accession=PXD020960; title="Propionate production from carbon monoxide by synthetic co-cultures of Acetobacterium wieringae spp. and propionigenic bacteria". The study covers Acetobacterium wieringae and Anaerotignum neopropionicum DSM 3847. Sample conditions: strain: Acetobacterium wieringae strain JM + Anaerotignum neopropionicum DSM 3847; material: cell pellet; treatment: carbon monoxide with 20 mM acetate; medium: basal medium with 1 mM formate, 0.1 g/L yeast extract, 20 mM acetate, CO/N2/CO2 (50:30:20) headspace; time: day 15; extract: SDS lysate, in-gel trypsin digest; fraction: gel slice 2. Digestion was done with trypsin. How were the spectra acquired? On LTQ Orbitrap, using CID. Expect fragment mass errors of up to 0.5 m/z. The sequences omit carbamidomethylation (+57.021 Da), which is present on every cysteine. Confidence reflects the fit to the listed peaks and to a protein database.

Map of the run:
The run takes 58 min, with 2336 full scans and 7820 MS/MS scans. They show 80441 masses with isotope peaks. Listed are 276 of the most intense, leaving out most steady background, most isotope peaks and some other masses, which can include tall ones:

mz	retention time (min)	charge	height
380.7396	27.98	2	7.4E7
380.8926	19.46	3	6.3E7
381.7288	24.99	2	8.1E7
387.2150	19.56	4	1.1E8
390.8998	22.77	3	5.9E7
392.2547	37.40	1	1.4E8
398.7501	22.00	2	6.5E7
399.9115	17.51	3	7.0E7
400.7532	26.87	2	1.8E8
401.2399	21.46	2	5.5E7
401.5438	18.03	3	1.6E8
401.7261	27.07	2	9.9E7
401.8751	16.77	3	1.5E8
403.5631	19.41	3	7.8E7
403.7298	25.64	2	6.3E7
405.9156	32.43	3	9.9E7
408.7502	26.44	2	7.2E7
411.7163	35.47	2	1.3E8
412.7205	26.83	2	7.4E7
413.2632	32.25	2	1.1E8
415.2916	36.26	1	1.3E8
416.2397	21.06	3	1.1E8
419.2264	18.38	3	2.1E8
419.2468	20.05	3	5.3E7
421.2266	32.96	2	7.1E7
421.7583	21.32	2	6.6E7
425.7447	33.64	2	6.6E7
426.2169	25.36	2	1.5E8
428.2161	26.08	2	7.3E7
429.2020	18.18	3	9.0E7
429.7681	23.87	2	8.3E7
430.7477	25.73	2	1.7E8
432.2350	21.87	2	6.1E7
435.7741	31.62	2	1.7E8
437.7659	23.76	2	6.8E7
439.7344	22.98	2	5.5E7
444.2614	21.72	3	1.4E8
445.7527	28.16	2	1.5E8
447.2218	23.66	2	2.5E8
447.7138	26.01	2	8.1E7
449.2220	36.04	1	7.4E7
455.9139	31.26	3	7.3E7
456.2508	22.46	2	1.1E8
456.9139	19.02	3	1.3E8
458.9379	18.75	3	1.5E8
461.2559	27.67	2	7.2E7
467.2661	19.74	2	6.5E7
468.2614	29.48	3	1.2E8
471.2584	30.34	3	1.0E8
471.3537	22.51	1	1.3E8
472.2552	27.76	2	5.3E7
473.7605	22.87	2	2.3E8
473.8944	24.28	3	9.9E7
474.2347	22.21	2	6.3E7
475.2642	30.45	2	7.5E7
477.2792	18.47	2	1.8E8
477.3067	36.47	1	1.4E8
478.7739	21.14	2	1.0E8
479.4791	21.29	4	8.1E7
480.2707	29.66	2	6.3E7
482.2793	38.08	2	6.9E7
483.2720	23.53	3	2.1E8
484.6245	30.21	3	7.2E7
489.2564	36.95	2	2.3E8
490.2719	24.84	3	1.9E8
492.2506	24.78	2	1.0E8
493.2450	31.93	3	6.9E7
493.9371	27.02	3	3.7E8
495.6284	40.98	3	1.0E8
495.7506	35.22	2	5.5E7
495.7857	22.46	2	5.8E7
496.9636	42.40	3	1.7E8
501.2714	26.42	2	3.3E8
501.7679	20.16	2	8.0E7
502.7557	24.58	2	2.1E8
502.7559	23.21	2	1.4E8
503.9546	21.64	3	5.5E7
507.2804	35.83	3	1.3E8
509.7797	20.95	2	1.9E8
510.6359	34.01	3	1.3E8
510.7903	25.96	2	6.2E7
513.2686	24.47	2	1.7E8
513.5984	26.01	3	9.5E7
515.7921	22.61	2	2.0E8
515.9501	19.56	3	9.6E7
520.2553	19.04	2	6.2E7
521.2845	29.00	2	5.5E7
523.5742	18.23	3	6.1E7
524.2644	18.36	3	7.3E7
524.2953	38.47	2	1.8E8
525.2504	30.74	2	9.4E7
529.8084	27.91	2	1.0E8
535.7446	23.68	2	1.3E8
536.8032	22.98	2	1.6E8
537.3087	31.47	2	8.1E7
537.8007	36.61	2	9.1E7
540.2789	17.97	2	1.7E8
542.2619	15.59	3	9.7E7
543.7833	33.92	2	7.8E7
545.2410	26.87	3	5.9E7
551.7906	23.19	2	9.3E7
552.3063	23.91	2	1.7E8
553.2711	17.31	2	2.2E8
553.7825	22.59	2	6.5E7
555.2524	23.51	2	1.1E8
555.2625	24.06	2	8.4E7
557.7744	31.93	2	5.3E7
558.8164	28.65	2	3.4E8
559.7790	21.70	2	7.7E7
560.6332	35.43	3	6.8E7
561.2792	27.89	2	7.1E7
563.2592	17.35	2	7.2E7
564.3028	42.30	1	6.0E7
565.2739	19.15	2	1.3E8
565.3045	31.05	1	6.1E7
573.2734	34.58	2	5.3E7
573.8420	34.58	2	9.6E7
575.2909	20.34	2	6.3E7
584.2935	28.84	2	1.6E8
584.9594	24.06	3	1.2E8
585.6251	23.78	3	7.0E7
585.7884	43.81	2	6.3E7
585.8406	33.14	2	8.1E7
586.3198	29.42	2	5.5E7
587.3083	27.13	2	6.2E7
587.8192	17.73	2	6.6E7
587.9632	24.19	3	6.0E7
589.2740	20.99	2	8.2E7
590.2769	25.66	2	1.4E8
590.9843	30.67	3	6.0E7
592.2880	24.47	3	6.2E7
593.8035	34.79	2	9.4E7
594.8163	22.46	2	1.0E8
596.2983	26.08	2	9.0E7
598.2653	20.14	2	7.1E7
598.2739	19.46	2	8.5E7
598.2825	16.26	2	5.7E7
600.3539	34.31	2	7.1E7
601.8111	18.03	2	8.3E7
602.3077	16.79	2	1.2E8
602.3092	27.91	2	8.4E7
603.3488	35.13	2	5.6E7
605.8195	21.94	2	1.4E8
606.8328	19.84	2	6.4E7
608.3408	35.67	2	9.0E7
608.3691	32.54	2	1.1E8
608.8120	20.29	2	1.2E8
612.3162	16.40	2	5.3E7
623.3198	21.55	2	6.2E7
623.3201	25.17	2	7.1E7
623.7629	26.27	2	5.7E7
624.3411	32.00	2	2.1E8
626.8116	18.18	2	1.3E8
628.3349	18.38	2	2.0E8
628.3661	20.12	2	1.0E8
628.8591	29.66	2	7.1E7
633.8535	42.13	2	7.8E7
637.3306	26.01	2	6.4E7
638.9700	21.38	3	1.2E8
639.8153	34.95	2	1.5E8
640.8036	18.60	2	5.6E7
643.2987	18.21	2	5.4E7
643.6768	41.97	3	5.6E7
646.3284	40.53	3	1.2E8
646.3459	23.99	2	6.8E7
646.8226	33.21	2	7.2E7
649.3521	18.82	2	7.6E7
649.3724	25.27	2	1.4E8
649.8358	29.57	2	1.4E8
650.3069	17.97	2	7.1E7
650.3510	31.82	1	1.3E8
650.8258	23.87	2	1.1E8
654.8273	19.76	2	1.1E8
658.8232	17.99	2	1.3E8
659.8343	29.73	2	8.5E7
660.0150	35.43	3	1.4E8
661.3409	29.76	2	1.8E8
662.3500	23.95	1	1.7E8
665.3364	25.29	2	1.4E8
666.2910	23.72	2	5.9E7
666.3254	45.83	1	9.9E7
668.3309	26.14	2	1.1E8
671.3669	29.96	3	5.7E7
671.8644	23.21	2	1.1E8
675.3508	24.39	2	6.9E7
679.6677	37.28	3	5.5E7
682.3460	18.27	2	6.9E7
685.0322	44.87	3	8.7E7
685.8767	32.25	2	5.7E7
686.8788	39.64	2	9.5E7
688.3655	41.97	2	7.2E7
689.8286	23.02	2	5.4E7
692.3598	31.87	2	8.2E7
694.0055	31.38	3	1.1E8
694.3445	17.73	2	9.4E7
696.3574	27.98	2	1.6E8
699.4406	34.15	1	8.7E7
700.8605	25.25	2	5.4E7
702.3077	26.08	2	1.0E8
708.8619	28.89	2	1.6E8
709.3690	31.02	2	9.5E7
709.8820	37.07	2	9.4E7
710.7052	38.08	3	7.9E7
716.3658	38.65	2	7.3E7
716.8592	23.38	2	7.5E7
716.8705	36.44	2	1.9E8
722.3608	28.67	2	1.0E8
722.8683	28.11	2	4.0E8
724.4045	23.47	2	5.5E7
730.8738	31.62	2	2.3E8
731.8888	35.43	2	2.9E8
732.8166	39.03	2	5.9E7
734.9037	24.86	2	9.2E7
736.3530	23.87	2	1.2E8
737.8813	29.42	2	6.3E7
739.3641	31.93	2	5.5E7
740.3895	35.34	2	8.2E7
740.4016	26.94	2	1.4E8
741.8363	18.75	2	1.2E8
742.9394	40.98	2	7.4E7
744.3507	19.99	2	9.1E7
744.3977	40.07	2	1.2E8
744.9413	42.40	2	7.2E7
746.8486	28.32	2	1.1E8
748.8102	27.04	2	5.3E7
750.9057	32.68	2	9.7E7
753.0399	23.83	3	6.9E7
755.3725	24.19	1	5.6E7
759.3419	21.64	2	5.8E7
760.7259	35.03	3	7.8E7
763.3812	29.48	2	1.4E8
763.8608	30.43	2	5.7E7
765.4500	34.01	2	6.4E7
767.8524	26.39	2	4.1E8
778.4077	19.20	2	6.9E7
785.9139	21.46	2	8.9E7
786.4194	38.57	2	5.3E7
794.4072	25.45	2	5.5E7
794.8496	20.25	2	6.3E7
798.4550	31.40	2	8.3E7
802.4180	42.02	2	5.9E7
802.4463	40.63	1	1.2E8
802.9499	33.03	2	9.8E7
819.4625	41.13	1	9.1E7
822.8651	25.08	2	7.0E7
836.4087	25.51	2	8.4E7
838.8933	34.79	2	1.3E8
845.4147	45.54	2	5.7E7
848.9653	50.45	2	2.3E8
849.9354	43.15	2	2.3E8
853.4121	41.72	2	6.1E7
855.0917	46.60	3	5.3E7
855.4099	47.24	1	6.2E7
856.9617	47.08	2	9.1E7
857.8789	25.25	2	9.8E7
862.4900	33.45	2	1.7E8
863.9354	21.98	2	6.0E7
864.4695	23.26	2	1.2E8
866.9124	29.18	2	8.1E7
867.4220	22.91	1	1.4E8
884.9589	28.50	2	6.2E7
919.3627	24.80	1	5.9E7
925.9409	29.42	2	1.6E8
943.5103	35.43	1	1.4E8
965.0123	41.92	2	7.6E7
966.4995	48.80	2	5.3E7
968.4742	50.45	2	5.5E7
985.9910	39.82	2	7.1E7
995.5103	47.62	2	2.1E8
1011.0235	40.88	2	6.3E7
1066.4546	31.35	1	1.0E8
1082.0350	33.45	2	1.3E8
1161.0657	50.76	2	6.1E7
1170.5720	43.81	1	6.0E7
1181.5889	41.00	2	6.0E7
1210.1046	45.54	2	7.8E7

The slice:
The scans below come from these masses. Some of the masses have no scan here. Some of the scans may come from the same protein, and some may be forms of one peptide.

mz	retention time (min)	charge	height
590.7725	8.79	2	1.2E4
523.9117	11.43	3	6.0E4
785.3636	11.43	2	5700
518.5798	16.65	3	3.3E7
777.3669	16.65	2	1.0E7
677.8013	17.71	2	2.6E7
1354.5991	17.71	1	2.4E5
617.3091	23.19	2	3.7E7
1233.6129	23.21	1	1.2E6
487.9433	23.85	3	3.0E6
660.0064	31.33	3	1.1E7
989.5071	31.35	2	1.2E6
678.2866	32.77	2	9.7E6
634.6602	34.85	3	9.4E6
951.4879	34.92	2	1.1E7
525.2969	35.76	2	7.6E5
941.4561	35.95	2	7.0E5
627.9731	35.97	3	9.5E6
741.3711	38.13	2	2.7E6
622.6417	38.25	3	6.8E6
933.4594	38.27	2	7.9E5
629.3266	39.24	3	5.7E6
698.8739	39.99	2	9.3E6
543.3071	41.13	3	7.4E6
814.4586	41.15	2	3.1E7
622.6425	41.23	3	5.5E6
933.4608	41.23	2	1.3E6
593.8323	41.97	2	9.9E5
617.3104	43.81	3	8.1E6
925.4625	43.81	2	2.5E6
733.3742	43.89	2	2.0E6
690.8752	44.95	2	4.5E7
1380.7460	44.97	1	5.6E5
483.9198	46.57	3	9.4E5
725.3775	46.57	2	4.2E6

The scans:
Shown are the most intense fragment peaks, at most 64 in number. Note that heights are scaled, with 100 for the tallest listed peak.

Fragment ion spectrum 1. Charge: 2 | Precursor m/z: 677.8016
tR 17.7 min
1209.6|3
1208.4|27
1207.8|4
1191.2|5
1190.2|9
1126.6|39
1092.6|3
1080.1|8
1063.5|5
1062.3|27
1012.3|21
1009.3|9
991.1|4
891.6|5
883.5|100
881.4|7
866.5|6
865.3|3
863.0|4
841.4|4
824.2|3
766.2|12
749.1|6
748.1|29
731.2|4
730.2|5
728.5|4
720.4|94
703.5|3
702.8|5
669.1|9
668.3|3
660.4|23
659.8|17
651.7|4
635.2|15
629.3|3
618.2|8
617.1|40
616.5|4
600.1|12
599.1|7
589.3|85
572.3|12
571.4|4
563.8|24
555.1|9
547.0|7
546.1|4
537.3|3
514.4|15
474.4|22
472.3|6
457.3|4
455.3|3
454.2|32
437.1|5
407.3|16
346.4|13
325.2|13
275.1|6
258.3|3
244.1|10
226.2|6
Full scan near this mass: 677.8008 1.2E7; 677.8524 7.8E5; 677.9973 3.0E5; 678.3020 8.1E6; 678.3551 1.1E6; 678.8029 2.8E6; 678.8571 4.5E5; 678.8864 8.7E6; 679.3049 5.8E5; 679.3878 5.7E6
Sequences that fit:
  EVNEYMDQAQK, confident
Interpreted peaks: 258.3 y_2-NH3 | 275.1 y_2 | 325.2 b_3-H2O | 346.4 y_3 | 454.2 b_4-H2O | 457.3 y_4-NH3 | 472.3 b_4 | 474.4 y_4 | 563.8 y_9²⁺ | 571.4 y_5-H2O | 572.3 y_5-NH3 | 589.3 y_5 | 617.1 b_5-H2O | 635.2 b_5 | 669.1 p-H2O²⁺ | 720.4 y_6 | 766.2 b_6 | 865.3 y_7-H2O | 866.5 y_7-NH3 | 881.4 b_7 | 883.5 y_7 | 1009.3 b_8 | 1012.3 y_8 | 1062.3 b_9-H2O | 1126.6 y_9 | 1208.4 b_10 | 1209.6 b_10 M+1

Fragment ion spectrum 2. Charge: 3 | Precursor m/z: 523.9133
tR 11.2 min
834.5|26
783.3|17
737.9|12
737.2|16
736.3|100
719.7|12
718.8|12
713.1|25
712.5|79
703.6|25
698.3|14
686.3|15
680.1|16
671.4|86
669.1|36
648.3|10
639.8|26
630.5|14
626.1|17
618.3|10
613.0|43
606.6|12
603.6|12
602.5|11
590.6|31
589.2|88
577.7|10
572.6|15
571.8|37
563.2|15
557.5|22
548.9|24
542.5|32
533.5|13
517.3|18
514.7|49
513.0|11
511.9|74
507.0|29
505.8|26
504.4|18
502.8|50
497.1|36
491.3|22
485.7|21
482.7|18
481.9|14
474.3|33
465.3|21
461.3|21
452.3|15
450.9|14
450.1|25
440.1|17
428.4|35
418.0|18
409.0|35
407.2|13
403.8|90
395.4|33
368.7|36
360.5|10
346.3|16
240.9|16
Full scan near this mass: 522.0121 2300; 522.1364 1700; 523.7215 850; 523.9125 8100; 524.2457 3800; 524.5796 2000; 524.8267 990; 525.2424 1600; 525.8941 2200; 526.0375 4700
Against scan 1, this peptide measures about 215.13 Da heavier. Shared peaks include that scan's y_3, y_4 and y_5.
Sequences that fit:
  AKEVNEYM[Oxidation]DQAQK, confident
Interpreted peaks: 346.3 y_3 | 368.7 y_6²⁺ | 418.0 b_7²⁺ | 428.4 b_4 | 474.3 y_4 | 491.3 b_8²⁺ | 514.7 y_8²⁺ | 542.5 b_5 | 548.9 b_9²⁺ | 571.8 y_9²⁺ | 589.2 y_5 | 613.0 b_10²⁺ | 648.3 b_11²⁺ | 671.4 b_6 | 712.5 b_12²⁺ | 736.3 y_6 | 737.2 y_6 M+1 | 834.5 b_7

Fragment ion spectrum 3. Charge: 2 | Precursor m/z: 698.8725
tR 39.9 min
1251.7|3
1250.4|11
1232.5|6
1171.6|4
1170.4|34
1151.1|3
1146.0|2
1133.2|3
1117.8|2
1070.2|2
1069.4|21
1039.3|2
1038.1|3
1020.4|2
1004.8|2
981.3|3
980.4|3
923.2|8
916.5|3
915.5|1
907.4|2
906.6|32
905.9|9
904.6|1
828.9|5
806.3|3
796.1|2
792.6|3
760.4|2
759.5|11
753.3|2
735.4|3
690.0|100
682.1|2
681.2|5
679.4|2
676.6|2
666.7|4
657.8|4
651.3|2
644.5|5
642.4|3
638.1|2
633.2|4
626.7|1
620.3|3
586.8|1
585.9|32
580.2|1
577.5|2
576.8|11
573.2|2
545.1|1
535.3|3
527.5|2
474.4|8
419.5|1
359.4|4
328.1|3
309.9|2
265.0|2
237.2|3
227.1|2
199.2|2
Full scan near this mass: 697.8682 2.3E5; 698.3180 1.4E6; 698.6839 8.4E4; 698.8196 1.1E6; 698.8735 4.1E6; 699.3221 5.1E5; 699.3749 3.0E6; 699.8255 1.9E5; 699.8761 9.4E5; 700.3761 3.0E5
Sequences that fit:
  LLTYM[Oxidation]DAVDLVK, confident
Interpreted peaks: 199.2 a_2 | 227.1 b_2 | 328.1 b_3 | 474.4 y_4 | 535.3 y_9²⁺ | 573.2 y_5 | 576.8 y_10-H2O²⁺ | 585.9 y_10²⁺ | 620.3 b_5-H2O | 638.1 b_5 | 642.4 y_11²⁺ | 690.0 p-H2O²⁺ | 735.4 b_6-H2O | 753.3 b_6 | 759.5 y_7 | 760.4 y_7 M+1 | 806.3 b_7-H2O | 906.6 y_8 | 907.4 y_8 M+1 | 923.2 b_8 | 1069.4 y_9 | 1070.2 y_9 M+1 | 1170.4 y_10 | 1171.6 y_10 M+1 | 1232.5 b_11-H2O | 1250.4 b_11

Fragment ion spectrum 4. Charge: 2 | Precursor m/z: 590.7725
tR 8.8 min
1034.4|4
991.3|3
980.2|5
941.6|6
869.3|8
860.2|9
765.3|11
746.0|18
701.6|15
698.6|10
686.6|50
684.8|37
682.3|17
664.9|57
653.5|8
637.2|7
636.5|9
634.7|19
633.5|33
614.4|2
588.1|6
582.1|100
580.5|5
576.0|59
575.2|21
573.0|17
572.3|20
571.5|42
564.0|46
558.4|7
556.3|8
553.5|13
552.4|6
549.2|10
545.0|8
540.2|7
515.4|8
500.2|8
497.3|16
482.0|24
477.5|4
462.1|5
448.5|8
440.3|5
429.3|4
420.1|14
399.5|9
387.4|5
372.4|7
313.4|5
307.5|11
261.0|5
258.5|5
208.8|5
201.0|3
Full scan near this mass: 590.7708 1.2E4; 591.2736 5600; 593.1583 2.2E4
Sequences that fit:
  AETNESETTAK, confident
Interpreted peaks: 420.1 y_4 | 440.3 y_8²⁺ | 545.0 b_5 | 549.2 y_5 | 582.1 p-H2O²⁺ | 614.4 b_6-H2O | 636.5 y_6 | 765.3 y_7 | 1034.4 b_10

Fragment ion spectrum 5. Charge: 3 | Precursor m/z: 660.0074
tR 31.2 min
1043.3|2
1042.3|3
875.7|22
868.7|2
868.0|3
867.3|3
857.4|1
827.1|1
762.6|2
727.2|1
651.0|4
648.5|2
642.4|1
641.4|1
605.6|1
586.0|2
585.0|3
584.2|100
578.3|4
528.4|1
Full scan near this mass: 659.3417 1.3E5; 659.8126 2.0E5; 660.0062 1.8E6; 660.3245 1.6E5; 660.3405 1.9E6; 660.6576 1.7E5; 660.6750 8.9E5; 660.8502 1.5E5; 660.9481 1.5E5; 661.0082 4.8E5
Sequences that fit:
  DIPEASRPSVYNGALNFK, probable
Interpreted peaks: 584.2 y_16³⁺ | 875.7 y_16²⁺

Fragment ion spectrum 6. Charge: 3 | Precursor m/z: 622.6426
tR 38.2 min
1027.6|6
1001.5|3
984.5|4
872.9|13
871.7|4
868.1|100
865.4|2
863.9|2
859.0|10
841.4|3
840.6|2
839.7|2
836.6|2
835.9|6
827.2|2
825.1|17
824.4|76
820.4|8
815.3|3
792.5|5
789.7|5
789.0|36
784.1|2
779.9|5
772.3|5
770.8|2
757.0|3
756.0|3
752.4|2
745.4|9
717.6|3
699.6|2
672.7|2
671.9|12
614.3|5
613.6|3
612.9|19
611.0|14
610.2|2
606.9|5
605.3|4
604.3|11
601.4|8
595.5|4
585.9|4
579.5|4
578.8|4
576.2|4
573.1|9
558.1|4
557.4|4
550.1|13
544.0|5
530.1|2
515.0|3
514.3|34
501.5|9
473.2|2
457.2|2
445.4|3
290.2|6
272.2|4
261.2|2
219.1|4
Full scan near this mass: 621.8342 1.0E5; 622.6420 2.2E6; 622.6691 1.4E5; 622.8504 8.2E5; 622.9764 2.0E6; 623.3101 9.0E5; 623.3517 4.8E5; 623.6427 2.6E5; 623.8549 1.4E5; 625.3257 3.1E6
Sequences that fit:
  MSASM[Oxidation]DLIGQVLGKEDR, confident
Interpreted peaks: 219.1 b_2 | 501.5 y_9²⁺ | 550.1 y_15³⁺ | 573.1 y_16-H2O³⁺ | 604.3 y_5 | 605.3 y_5 M+1 | 671.9 y_12²⁺ | 745.4 y_13²⁺ | 752.4 b_7 | 789.0 y_14²⁺ or b_15²⁺ | 824.4 y_15²⁺ | 859.0 y_16-H2O²⁺ | 865.4 b_8 | 868.1 y_16²⁺ | 1001.5 y_9

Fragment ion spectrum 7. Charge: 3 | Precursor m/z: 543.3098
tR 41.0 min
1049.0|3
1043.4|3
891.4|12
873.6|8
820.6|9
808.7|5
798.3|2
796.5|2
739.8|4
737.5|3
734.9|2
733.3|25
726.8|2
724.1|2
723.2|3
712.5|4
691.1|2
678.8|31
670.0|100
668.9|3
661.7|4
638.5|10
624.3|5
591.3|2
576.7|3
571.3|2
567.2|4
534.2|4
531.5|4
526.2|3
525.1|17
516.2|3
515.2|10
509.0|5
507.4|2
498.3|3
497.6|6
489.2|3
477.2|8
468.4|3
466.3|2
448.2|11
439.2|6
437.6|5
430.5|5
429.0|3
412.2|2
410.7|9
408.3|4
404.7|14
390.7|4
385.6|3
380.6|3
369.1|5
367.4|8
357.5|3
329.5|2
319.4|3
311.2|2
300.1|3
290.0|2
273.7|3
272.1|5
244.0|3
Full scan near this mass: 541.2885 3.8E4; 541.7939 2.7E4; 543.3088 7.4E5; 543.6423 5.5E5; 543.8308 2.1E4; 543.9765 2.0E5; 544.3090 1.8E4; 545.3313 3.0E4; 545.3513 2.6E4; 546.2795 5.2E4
Sequences that fit:
  TGIPVVAVASPGLFDGK, confident
Interpreted peaks: 272.1 b_3 | 404.7 b_9²⁺ | 410.7 y_8²⁺ | 448.2 b_10²⁺ or y_4-H2O | 466.3 y_4 | 468.4 b_5 | 525.1 b_12²⁺ | 638.5 b_7 | 670.0 y_14-H2O²⁺ | 678.8 y_14²⁺ | 733.3 y_7 | 737.5 b_8 | 820.6 y_8 | 891.4 y_9

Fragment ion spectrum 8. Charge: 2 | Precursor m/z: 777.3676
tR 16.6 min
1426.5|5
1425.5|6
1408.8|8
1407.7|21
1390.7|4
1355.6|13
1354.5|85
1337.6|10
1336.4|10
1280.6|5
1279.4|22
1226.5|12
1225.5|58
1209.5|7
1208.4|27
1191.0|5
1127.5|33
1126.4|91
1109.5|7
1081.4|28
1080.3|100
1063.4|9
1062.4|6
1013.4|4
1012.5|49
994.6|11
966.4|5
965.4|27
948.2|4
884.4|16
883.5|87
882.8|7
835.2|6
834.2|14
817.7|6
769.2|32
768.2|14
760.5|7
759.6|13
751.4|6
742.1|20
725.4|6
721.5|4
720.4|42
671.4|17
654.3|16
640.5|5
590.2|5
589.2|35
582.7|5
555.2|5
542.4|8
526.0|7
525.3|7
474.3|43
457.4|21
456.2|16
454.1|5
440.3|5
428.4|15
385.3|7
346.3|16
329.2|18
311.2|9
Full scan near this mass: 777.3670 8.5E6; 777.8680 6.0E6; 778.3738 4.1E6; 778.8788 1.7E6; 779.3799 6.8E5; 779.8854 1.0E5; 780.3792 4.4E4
Compared with scan 2, the neutral mass is about 16.00 Da lighter. The peaks in common include scan 2's b_4, b_5, b_6, b_7, y_3, y_4 and y_5. Shifted by that mass: scan 2's y_6 to 720.4.
Sequences that fit:
  AKEVNEYMDQAQK, confident
Interpreted peaks: 311.2 b_3-H2O | 329.2 b_3 | 346.3 y_3 | 428.4 b_4 | 456.2 y_4-H2O | 457.4 y_4-NH3 | 474.3 y_4 | 525.3 b_5-NH3 | 542.4 b_5 | 589.2 y_5 | 590.2 y_5 M+1 | 654.3 b_6-NH3 | 671.4 b_6 | 720.4 y_6 | 721.5 y_6 M+1 | 742.1 y_12²⁺ | 768.2 p-H2O²⁺ | 834.2 b_7 | 835.2 b_7 M+1 | 883.5 y_7 | 884.4 y_7 M+1 | 965.4 b_8 | 966.4 b_8 M+1 | 994.6 y_8-H2O | 1012.5 y_8 | 1013.4 y_8 M+1 | 1062.4 b_9-H2O | 1063.4 b_9-NH3 | 1080.3 b_9 | 1081.4 b_9 M+1 | 1109.5 y_9-NH3 | 1126.4 y_9 | 1127.5 y_9 M+1 | 1208.4 b_10 | 1209.5 b_10 M+1 | 1225.5 y_10 | 1226.5 y_10 M+1 | 1279.4 b_11 | 1354.5 y_11 | 1355.6 y_11 M+1 | 1390.7 b_12-NH3 | 1407.7 b_12 | 1408.8 b_12 M+1

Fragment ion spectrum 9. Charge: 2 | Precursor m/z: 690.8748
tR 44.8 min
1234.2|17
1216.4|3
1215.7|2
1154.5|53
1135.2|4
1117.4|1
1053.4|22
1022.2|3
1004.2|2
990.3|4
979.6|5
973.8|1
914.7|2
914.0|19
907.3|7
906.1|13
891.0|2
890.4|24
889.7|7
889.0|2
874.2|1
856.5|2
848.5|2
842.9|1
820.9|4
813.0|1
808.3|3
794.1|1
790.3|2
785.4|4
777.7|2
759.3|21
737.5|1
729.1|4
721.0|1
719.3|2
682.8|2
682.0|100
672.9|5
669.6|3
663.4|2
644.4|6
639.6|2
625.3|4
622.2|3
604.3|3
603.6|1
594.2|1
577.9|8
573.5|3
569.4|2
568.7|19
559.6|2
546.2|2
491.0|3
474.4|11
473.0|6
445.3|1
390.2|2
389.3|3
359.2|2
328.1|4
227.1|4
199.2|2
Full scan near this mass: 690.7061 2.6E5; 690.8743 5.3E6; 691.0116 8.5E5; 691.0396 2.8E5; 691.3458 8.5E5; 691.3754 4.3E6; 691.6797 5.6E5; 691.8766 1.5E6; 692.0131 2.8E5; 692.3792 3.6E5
Compared with scan 3, this peptide measures about 16.00 Da lighter. Recurring here: that scan's b_2, b_3, y_4, y_5 and y_7. Shifted by that mass, divided by the ion's charge: that scan's b_5 to 622.2, y_8 to 890.4, y_9 to 1053.4, y_10 to 1154.5, y_10²⁺ to 577.9.
Sequences that fit:
  LLTYMDAVDLVK, confident
Interpreted peaks: 227.1 b_2 | 328.1 b_3 | 359.2 y_3 | 474.4 y_4 | 491.0 b_4 | 568.7 y_10-H2O²⁺ | 573.5 y_5 | 577.9 y_10²⁺ | 604.3 b_5-H2O | 622.2 b_5 | 644.4 y_6 | 682.0 p-H2O²⁺ | 759.3 y_7 | 790.3 b_7-H2O | 808.3 b_7 | 890.4 y_8 | 1053.4 y_9 | 1154.5 y_10 | 1216.4 b_11-H2O

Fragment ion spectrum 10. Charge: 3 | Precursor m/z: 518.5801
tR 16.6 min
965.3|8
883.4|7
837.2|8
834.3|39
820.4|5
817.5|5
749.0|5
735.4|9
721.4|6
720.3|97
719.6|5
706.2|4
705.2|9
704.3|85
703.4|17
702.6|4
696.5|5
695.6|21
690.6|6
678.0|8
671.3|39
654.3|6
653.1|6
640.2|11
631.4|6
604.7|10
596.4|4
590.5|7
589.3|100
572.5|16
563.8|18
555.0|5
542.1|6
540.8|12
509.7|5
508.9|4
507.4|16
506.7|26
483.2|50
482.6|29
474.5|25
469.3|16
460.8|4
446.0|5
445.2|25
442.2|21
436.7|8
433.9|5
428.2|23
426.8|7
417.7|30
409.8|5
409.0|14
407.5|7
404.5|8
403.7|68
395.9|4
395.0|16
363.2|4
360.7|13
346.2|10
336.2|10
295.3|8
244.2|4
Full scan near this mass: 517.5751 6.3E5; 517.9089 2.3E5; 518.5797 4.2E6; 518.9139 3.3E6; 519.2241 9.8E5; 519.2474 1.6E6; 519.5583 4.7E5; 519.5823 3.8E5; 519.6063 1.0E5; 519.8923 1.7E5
Same neutral mass as scan 8, at another charge and at about the same time. Shared peaks include scan 8's b_4, b_6, b_7, b_8, y_3, y_5, y_6 and y_7.
Sequences that fit:
  AKEVNEYMDQAQK, confident
Interpreted peaks: 295.3 y_5²⁺ | 336.2 b_6²⁺ | 346.2 y_3 | 360.7 y_6²⁺ | 417.7 b_7²⁺ | 428.2 b_4 | 442.2 y_7²⁺ | 483.2 b_8²⁺ | 506.7 y_8²⁺ | 540.8 b_9²⁺ | 563.8 y_9²⁺ | 589.3 y_5 | 590.5 y_5 M+1 | 640.2 b_11²⁺ | 671.3 b_6 | 678.0 y_11²⁺ | 704.3 b_12²⁺ | 720.3 y_6 | 721.4 y_6 M+1 | 834.3 b_7 | 883.4 y_7 | 965.3 b_8

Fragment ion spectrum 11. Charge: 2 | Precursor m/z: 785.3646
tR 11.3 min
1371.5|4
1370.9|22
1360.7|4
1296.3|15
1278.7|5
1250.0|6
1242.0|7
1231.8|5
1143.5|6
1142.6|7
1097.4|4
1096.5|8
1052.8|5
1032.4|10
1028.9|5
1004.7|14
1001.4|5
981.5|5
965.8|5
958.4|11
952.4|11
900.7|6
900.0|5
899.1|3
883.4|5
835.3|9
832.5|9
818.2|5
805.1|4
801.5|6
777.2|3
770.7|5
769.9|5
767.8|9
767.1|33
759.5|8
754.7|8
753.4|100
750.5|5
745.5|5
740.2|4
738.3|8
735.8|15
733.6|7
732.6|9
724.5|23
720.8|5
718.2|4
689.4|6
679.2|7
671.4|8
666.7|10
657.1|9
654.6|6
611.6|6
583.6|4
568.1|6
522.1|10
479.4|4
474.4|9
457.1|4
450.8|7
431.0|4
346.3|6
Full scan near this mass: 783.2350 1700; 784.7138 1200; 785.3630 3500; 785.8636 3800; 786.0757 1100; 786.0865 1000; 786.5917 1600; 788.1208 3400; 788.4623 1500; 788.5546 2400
The same neutral mass as scan 2, in a different charge state and at about the same time. The peaks in common include scan 2's b_6, y_3 and y_4.
Sequences that fit:
  AKEVNEYM[Oxidation]DQAQK, probable
Interpreted peaks: 346.3 y_3 | 474.4 y_4 | 671.4 b_6 | 981.5 b_8 | 1096.5 b_9 | 1097.4 b_9 M+1 | 1142.6 y_9 | 1143.5 y_9 M+1 | 1278.7 b_11-NH3

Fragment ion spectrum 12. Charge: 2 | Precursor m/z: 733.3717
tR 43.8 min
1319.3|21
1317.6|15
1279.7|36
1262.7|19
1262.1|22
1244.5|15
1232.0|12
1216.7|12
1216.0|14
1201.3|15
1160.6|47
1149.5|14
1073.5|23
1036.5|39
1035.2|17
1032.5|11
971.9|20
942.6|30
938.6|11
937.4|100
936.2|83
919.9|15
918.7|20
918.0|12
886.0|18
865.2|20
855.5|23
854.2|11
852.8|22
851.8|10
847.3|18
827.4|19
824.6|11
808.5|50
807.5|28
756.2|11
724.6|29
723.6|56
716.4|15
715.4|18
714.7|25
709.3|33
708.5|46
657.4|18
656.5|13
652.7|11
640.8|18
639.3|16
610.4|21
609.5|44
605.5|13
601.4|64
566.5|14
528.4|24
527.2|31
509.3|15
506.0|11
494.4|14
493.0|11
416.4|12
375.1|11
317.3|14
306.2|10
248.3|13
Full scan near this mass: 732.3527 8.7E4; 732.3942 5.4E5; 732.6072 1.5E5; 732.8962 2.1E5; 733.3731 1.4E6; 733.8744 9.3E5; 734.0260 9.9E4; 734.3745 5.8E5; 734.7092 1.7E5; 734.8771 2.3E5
Sequences that fit:
  M[Oxidation]SASMDLIGQVLGK, confident
Interpreted peaks: 306.2 b_3 | 317.3 y_3 | 375.1 b_4-H2O | 416.4 y_4 | 506.0 b_5-H2O | 601.4 y_6 | 639.3 b_6 | 827.4 y_8 | 847.3 b_8-H2O | 865.2 b_8 | 942.6 y_9 | 1032.5 b_10-H2O | 1073.5 y_10 | 1149.5 b_11 | 1160.6 y_11 | 1244.5 b_12-H2O | 1262.7 b_12

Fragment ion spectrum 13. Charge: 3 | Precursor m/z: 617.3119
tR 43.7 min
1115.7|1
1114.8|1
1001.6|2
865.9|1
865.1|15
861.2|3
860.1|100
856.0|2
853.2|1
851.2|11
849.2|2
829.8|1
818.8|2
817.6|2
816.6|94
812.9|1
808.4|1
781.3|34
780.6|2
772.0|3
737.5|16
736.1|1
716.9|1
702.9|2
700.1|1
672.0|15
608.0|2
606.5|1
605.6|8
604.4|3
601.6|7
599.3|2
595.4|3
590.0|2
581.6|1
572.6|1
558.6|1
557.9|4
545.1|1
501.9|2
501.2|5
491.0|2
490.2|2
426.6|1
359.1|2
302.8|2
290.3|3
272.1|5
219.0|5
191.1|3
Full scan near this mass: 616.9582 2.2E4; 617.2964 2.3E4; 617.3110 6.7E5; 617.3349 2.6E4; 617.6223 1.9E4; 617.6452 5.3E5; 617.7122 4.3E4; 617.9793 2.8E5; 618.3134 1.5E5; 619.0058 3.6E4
Against scan 6, the neutral mass is about 15.99 Da lighter. Shared peaks include that scan's b_2, y_5 and y_12²⁺. Shifted by that mass, divided by the ion's charge: that scan's y_13²⁺ to 737.5, y_16²⁺ to 860.1.
Sequences that fit:
  MSASMDLIGQVLGKEDR, confident
Interpreted peaks: 191.1 a_2 | 219.0 b_2 | 557.9 y_10²⁺ | 595.4 a_6 | 604.4 y_5 | 605.6 y_11-H2O²⁺ | 672.0 y_12²⁺ | 737.5 y_13²⁺ | 781.3 y_14²⁺ or b_15²⁺ | 816.6 y_7 or y_15²⁺ | 851.2 y_16-H2O²⁺ | 860.1 y_16²⁺

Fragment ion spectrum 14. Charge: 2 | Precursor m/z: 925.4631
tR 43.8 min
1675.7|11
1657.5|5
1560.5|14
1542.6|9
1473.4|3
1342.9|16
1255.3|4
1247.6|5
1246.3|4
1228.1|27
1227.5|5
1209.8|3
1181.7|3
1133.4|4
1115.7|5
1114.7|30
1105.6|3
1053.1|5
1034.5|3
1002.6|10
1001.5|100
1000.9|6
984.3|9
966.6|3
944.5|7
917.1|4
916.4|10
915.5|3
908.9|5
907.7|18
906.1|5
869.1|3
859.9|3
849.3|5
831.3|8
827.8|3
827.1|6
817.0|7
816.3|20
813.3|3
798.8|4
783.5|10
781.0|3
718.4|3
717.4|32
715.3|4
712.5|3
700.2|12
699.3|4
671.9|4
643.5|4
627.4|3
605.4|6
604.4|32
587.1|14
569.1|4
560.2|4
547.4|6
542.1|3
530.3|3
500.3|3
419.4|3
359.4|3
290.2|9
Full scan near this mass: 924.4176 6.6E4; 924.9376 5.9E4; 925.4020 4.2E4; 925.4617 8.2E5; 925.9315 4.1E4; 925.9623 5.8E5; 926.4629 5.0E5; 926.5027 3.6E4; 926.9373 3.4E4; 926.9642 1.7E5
Same neutral mass as scan 13, at another charge and at about the same time. The peaks in common include scan 13's y_5, y_12²⁺ and y_16²⁺.
Sequences that fit:
  MSASMDLIGQVLGKEDR, confident
Interpreted peaks: 290.2 y_2 or b_3 | 419.4 y_3 | 530.3 y_4-NH3 | 547.4 y_4 | 604.4 y_5 | 605.4 y_5 M+1 | 671.9 y_12²⁺ | 699.3 y_6-H2O | 717.4 y_6 | 816.3 y_7 or y_15²⁺ | 831.3 b_8-H2O | 849.3 b_8 | 859.9 y_16²⁺ | 916.4 p-H2O²⁺ | 944.5 y_8 | 1001.5 y_9 | 1002.6 y_9 M+1 | 1034.5 b_10 | 1105.6 a_11 | 1114.7 y_10 | 1209.8 y_11-H2O | 1342.9 y_12 | 1542.6 b_15-H2O or y_14-H2O | 1675.7 b_16

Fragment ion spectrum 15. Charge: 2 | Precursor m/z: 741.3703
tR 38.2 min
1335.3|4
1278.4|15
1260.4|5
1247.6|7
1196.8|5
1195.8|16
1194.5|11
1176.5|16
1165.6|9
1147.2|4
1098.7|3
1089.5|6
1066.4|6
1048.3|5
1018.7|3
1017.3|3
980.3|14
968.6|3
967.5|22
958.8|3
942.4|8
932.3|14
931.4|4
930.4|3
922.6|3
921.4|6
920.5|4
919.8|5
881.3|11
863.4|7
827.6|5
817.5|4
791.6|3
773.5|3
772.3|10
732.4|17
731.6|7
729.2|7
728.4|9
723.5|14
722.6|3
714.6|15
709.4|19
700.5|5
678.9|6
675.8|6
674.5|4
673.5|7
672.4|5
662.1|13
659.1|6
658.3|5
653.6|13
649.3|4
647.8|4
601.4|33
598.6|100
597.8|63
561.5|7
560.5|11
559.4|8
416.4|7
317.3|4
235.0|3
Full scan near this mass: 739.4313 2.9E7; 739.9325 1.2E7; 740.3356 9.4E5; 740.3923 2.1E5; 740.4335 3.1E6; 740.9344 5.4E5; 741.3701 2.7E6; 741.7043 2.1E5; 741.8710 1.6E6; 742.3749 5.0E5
Compared with scan 12, the neutral mass is about 16.00 Da heavier. Shared peaks include that scan's y_3, y_4, y_6, y_8 and y_9. Moved by the same mass: scan 12's b_8 to 881.3, b_11 to 1165.6, b_12 to 1278.4, y_10 to 1089.5, y_11 to 1176.5.
Sequences that fit:
  M[Oxidation]SASM[Oxidation]DLIGQVLGK, confident
Interpreted peaks: 235.0 b_2 | 317.3 y_3 | 416.4 y_4 | 601.4 y_6 | 714.6 y_7 | 732.4 p-H2O²⁺ | 827.6 y_8 | 881.3 b_8 | 942.4 y_9 | 1048.3 b_10-H2O | 1066.4 b_10 | 1089.5 y_10 | 1165.6 b_11 | 1176.5 y_11 | 1247.6 y_12 | 1260.4 b_12-H2O | 1278.4 b_12

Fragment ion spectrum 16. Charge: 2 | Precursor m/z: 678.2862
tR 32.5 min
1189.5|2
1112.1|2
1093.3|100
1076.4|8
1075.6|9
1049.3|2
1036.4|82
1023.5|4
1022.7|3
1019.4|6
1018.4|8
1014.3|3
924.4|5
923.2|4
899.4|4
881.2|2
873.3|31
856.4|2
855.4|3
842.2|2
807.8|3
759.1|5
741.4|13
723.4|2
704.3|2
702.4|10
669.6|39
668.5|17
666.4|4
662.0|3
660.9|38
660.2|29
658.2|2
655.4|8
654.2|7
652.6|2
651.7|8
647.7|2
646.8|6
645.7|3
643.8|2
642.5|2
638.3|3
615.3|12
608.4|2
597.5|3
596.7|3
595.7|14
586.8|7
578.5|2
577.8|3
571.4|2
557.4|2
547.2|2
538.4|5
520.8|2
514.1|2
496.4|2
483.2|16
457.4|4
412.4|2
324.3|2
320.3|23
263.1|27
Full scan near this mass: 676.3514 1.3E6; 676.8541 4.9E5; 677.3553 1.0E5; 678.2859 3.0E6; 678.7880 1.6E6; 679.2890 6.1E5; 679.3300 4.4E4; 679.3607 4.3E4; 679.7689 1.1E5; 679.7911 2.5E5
Sequences that fit:
  HGFDGTSGNYGPF, confident
Interpreted peaks: 263.1 y_2 | 320.3 y_3 | 483.2 y_4 | 514.1 b_5 | 595.7 b_12²⁺ | 615.3 b_6 | 654.2 y_6 | 669.6 p-H2O²⁺ | 702.4 b_7 | 741.4 y_7 | 759.1 b_8 | 855.4 b_9-H2O | 873.3 b_9 | 899.4 y_9 | 1014.3 y_10 | 1018.4 b_10-H2O | 1036.4 b_10 | 1075.6 b_11-H2O | 1093.3 b_11

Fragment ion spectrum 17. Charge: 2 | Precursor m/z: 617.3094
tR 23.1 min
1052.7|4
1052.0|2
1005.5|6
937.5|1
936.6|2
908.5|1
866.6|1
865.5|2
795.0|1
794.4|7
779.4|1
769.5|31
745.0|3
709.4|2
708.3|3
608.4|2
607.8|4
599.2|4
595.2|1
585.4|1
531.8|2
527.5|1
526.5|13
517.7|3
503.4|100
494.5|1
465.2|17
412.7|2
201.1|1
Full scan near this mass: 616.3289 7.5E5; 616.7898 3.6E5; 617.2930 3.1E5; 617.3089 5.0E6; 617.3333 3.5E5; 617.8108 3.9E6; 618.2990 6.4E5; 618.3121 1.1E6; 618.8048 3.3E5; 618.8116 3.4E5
Sequences that fit:
  DIPEASRPSVY, confident
Interpreted peaks: 465.2 y_4 | 503.4 y_9²⁺ | 526.5 b_5 or b_10²⁺ | 608.4 p-H2O²⁺ | 708.3 y_6 | 769.5 b_7 | 1005.5 y_9 | 1052.7 b_10

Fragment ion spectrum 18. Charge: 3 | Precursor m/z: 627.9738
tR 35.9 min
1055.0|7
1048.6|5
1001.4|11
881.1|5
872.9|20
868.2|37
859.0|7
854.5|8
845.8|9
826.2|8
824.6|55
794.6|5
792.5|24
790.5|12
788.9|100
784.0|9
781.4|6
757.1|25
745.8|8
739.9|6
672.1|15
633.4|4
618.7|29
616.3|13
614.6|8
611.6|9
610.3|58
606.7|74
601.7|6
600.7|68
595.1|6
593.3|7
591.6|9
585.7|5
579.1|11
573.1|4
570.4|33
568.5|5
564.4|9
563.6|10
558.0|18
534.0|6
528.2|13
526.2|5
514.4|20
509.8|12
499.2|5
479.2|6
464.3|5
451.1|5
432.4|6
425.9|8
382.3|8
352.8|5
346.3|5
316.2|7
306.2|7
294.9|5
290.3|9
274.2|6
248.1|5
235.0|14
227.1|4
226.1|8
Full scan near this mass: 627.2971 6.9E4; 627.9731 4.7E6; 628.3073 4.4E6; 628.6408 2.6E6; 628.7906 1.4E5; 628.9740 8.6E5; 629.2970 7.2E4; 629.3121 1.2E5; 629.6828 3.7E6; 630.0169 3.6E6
Against scan 6, this peptide measures about 15.99 Da heavier. Shared peaks include that scan's y_9, y_12²⁺, y_15²⁺ and y_16²⁺. Shifted by that mass: that scan's b_2 to 235.0.
Sequences that fit:
  M[Oxidation]SASM[Oxidation]DLIGQVLGKEDR, confident
Interpreted peaks: 235.0 b_2 | 274.2 y_4²⁺ | 290.3 y_2 | 306.2 b_3 | 558.0 y_10²⁺ | 579.1 y_16³⁺ | 614.6 y_11²⁺ | 672.1 y_12²⁺ | 788.9 y_14²⁺ | 824.6 y_15²⁺ | 854.5 b_16²⁺ | 868.2 y_16²⁺ | 1001.4 y_9

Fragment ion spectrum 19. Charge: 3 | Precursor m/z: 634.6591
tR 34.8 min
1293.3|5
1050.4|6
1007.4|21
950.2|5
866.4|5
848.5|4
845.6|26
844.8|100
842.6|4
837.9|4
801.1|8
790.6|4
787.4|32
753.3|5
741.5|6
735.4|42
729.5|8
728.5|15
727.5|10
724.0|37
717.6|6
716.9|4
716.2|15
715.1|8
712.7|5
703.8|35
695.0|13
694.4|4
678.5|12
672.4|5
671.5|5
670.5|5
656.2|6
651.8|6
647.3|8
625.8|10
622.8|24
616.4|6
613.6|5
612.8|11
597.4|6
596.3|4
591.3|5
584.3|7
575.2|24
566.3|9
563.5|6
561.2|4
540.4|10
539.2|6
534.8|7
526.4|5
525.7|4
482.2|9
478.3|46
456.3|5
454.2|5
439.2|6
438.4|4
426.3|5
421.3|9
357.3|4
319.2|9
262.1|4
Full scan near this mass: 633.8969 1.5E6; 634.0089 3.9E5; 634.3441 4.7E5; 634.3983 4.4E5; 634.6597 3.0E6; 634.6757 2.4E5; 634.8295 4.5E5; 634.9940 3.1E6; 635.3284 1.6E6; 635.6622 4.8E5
Sequences that fit:
  QVEVPAEIDSVGSLGVM[Oxidation]R, confident
Interpreted peaks: 357.3 b_3 | 421.3 y_3 | 438.4 b_4-H2O | 439.2 b_4-NH3 | 456.3 b_4 | 478.3 y_4 | 482.2 b_9-H2O²⁺ | 534.8 b_10²⁺ | 566.3 y_11-H2O²⁺ | 575.2 y_11²⁺ or b_11-H2O²⁺ | 584.3 b_11²⁺ | 591.3 y_5 | 612.8 b_12²⁺ | 678.5 y_6 | 703.8 b_14-H2O²⁺ | 715.1 y_14-H2O²⁺ | 724.0 y_14²⁺ | 735.4 y_7 | 741.5 b_15²⁺ | 753.3 b_7 | 837.9 y_16²⁺ | 848.5 b_8-H2O | 866.4 b_8

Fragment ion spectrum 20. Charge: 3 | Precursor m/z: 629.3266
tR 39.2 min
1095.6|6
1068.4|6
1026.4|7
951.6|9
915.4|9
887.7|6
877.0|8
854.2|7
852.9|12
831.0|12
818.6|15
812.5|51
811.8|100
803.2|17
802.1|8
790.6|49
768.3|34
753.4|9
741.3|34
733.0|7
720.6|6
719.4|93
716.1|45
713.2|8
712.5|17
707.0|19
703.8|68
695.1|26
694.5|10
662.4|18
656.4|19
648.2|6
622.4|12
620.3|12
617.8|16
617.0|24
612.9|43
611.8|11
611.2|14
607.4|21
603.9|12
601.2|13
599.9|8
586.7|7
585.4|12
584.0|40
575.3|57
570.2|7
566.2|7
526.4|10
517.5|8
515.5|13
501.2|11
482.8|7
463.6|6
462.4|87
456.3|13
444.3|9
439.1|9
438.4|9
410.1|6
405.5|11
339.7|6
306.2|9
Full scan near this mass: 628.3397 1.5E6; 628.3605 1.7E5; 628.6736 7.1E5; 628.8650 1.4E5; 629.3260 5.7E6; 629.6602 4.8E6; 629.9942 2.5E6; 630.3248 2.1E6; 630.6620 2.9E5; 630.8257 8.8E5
Relative to scan 19, this peptide measures about 16.00 Da lighter. The peaks in common include scan 19's b_4, b_7, b_11²⁺, b_12²⁺ and b_15²⁺. Moved by the same mass, divided by the ion's charge: that scan's y_4 to 462.4, y_5 to 575.3, y_6 to 662.4, y_7 to 719.4, y_14²⁺ to 716.1.
Sequences that fit:
  QVEVPAEIDSVGSLGVMR, confident
Interpreted peaks: 306.2 y_2 | 444.3 y_4-H2O or y_9-H2O²⁺ | 456.3 b_4 | 462.4 y_4 | 575.3 y_5 | 584.0 b_11²⁺ | 603.9 b_12-H2O²⁺ | 607.4 b_6-NH3 | 612.9 b_12²⁺ | 656.4 b_13²⁺ | 662.4 y_6 | 703.8 b_14-H2O²⁺ | 713.2 b_14²⁺ | 716.1 y_14²⁺ | 719.4 y_7 | 720.6 y_7 M+1 | 741.3 b_15²⁺ | 753.4 b_7 | 818.6 y_8 | 1068.4 b_10

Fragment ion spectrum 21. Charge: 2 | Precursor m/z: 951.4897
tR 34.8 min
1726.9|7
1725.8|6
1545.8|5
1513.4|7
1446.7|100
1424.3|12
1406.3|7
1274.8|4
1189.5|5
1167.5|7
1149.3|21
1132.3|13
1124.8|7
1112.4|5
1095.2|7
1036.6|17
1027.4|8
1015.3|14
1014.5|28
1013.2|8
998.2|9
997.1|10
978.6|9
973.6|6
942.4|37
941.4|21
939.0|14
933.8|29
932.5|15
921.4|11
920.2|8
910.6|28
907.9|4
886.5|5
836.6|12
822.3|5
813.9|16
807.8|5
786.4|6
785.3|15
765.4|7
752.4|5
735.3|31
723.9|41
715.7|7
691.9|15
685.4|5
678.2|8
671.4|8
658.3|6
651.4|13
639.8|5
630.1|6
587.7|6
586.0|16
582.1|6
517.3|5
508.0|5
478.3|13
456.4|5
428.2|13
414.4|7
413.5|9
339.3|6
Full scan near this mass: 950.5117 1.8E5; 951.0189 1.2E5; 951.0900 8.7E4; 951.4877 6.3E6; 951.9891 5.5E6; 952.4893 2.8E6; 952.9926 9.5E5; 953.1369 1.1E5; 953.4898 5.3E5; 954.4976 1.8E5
The same neutral mass as scan 19, in a different charge state and at about the same time. Shared peaks include that scan's y_4, y_6, y_7 and y_14²⁺.
Sequences that fit:
  QVEVPAEIDSVGSLGVM[Oxidation]R, confident
Interpreted peaks: 339.3 b_3-H2O | 428.2 a_4 | 478.3 y_4 | 639.8 y_12²⁺ | 678.2 y_6 | 723.9 y_14²⁺ | 735.3 y_7 | 921.4 y_9 | 942.4 p-H2O²⁺ | 1036.6 y_10 | 1149.3 y_11 or b_11-H2O | 1167.5 b_11 | 1446.7 y_14 | 1545.8 y_15

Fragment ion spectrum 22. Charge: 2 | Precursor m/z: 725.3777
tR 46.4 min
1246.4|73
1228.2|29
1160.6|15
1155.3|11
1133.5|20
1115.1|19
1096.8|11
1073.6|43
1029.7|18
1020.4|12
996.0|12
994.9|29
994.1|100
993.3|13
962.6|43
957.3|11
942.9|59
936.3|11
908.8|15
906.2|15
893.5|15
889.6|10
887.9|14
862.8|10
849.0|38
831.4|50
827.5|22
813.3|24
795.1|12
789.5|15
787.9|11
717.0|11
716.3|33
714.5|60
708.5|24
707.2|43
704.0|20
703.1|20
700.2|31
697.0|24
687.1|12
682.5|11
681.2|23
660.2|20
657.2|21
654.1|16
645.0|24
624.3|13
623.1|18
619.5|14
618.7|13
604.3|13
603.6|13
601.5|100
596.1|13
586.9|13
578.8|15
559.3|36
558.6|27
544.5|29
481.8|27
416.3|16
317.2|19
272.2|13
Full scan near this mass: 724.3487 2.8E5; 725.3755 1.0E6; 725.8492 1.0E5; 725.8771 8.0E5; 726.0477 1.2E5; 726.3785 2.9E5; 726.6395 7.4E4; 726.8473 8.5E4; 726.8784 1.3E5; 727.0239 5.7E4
Against scan 12, this peptide measures about 15.99 Da lighter. Shared peaks include scan 12's y_3, y_4, y_6, y_8, y_9, y_10 and y_11. Moved by the same mass: that scan's b_6 to 623.1, b_11 to 1133.5, b_12 to 1246.4.
Sequences that fit:
  MSASMDLIGQVLGK, confident
Interpreted peaks: 272.2 b_3-H2O | 317.2 y_3 | 416.3 y_4 | 544.5 y_5 | 601.5 y_6 | 623.1 b_6 | 714.5 y_7 | 716.3 p-H2O²⁺ | 827.5 y_8 | 831.4 b_8-H2O | 942.9 y_9 | 1073.6 y_10 | 1133.5 b_11 | 1160.6 y_11 | 1246.4 b_12

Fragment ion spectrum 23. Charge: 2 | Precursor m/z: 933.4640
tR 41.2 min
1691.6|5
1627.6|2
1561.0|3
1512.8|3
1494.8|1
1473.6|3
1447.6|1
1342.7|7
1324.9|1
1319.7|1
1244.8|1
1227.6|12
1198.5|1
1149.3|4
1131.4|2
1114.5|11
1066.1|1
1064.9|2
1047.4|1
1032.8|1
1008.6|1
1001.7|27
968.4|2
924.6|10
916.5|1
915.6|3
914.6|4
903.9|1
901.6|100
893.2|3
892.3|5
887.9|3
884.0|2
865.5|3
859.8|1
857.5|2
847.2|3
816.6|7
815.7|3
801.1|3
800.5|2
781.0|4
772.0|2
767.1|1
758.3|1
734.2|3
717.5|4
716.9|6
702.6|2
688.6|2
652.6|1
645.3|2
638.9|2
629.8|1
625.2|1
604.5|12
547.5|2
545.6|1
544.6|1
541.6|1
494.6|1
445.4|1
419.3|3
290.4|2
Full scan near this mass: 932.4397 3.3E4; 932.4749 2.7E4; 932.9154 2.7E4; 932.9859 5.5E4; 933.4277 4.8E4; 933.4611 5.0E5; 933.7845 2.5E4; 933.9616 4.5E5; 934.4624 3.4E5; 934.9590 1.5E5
The same neutral mass as scan 6, at another charge, but 3 min later. A modification may sit on another residue here, which would move the fragments between the two sites. The peaks in common include scan 6's b_8, y_5 and y_9.
Sequences that fit:
  M[Oxidation]SASMDLIGQVLGKEDR, confident
Interpreted peaks: 290.4 y_2 | 419.3 y_3 | 604.5 y_5 | 717.5 y_6 | 734.2 b_7-H2O | 772.0 y_14-H2O²⁺ | 781.0 y_14²⁺ | 865.5 b_8 | 924.6 p-H2O²⁺ | 1001.7 y_9 | 1114.5 y_10 | 1227.6 y_11 | 1342.7 y_12 | 1561.0 y_14 | 1691.6 b_16

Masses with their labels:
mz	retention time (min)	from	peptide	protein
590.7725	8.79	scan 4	AETNESETTAK	ABC transporter substrate-binding protein (A0A5D0WUP1)
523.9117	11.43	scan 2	AKEVNEYM[Oxidation]DQAQK	ABC transporter substrate-binding protein (A0A5D0WUP1)
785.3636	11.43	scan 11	AKEVNEYM[Oxidation]DQAQK	ABC transporter substrate-binding protein (A0A5D0WUP1)
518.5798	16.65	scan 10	AKEVNEYMDQAQK	ABC transporter substrate-binding protein (A0A5D0WUP1)
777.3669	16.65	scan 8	AKEVNEYMDQAQK	ABC transporter substrate-binding protein (A0A5D0WUP1)
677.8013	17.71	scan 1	EVNEYMDQAQK	ABC transporter substrate-binding protein (A0A5D0WUP1)
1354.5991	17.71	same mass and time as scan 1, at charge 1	EVNEYMDQAQK	ABC transporter substrate-binding protein (A0A5D0WUP1)
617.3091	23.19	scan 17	DIPEASRPSVY	ABC transporter substrate-binding protein (A0A5D0WUP1)
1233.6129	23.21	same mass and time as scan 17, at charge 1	DIPEASRPSVY	ABC transporter substrate-binding protein (A0A5D0WUP1)
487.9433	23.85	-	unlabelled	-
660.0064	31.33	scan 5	DIPEASRPSVYNGALNFK	ABC transporter substrate-binding protein (A0A5D0WUP1)
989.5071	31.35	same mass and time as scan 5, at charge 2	DIPEASRPSVYNGALNFK	ABC transporter substrate-binding protein (A0A5D0WUP1)
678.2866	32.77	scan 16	HGFDGTSGNYGPF	ABC transporter substrate-binding protein (A0A5D0WUP1)
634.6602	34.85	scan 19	QVEVPAEIDSVGSLGVM[Oxidation]R	ABC transporter substrate-binding protein (A0A5D0WUP1)
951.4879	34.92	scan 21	QVEVPAEIDSVGSLGVM[Oxidation]R	ABC transporter substrate-binding protein (A0A5D0WUP1)
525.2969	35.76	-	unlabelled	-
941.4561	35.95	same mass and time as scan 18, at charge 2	M[Oxidation]SASM[Oxidation]DLIGQVLGKEDR	ABC transporter substrate-binding protein (A0A5D0WUP1)
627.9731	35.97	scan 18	M[Oxidation]SASM[Oxidation]DLIGQVLGKEDR	ABC transporter substrate-binding protein (A0A5D0WUP1)
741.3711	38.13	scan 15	M[Oxidation]SASM[Oxidation]DLIGQVLGK	ABC transporter substrate-binding protein (A0A5D0WUP1)
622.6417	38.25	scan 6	MSASM[Oxidation]DLIGQVLGKEDR	ABC transporter substrate-binding protein (A0A5D0WUP1)
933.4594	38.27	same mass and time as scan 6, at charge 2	MSASM[Oxidation]DLIGQVLGKEDR	ABC transporter substrate-binding protein (A0A5D0WUP1)
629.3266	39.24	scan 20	QVEVPAEIDSVGSLGVMR	ABC transporter substrate-binding protein (A0A5D0WUP1)
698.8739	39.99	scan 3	LLTYM[Oxidation]DAVDLVK	ABC transporter substrate-binding protein (A0A5D0WUP1)
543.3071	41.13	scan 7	TGIPVVAVASPGLFDGK	ABC transporter substrate-binding protein (A0A5D0WUP1)
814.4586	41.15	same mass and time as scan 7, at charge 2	TGIPVVAVASPGLFDGK	ABC transporter substrate-binding protein (A0A5D0WUP1)
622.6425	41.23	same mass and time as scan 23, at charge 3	M[Oxidation]SASMDLIGQVLGKEDR	ABC transporter substrate-binding protein (A0A5D0WUP1)
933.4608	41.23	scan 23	M[Oxidation]SASMDLIGQVLGKEDR	ABC transporter substrate-binding protein (A0A5D0WUP1)
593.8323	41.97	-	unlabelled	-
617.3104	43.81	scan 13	MSASMDLIGQVLGKEDR	ABC transporter substrate-binding protein (A0A5D0WUP1)
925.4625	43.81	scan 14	MSASMDLIGQVLGKEDR	ABC transporter substrate-binding protein (A0A5D0WUP1)
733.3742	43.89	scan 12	M[Oxidation]SASMDLIGQVLGK	ABC transporter substrate-binding protein (A0A5D0WUP1)
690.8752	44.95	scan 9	LLTYMDAVDLVK	ABC transporter substrate-binding protein (A0A5D0WUP1)
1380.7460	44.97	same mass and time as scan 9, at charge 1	LLTYMDAVDLVK	ABC transporter substrate-binding protein (A0A5D0WUP1)
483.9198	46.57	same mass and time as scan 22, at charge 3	MSASMDLIGQVLGK	ABC transporter substrate-binding protein (A0A5D0WUP1)
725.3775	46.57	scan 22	MSASMDLIGQVLGK	ABC transporter substrate-binding protein (A0A5D0WUP1)

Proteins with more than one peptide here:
- Scans 1, 2, 3, 4, 5, 6, 7, 8, 9, 10, 11, 12, 13, 14, 15, 16, 17, 18, 19, 20, 21, 22 and 23: 11 peptides of ABC transporter substrate-binding protein (FXB42_03250, A0A5D0WUP1, Acetobacterium wieringae). These scans cover residues 25-35, 44-73, 140-186, 194-211 and 214-226 of its 362 residues.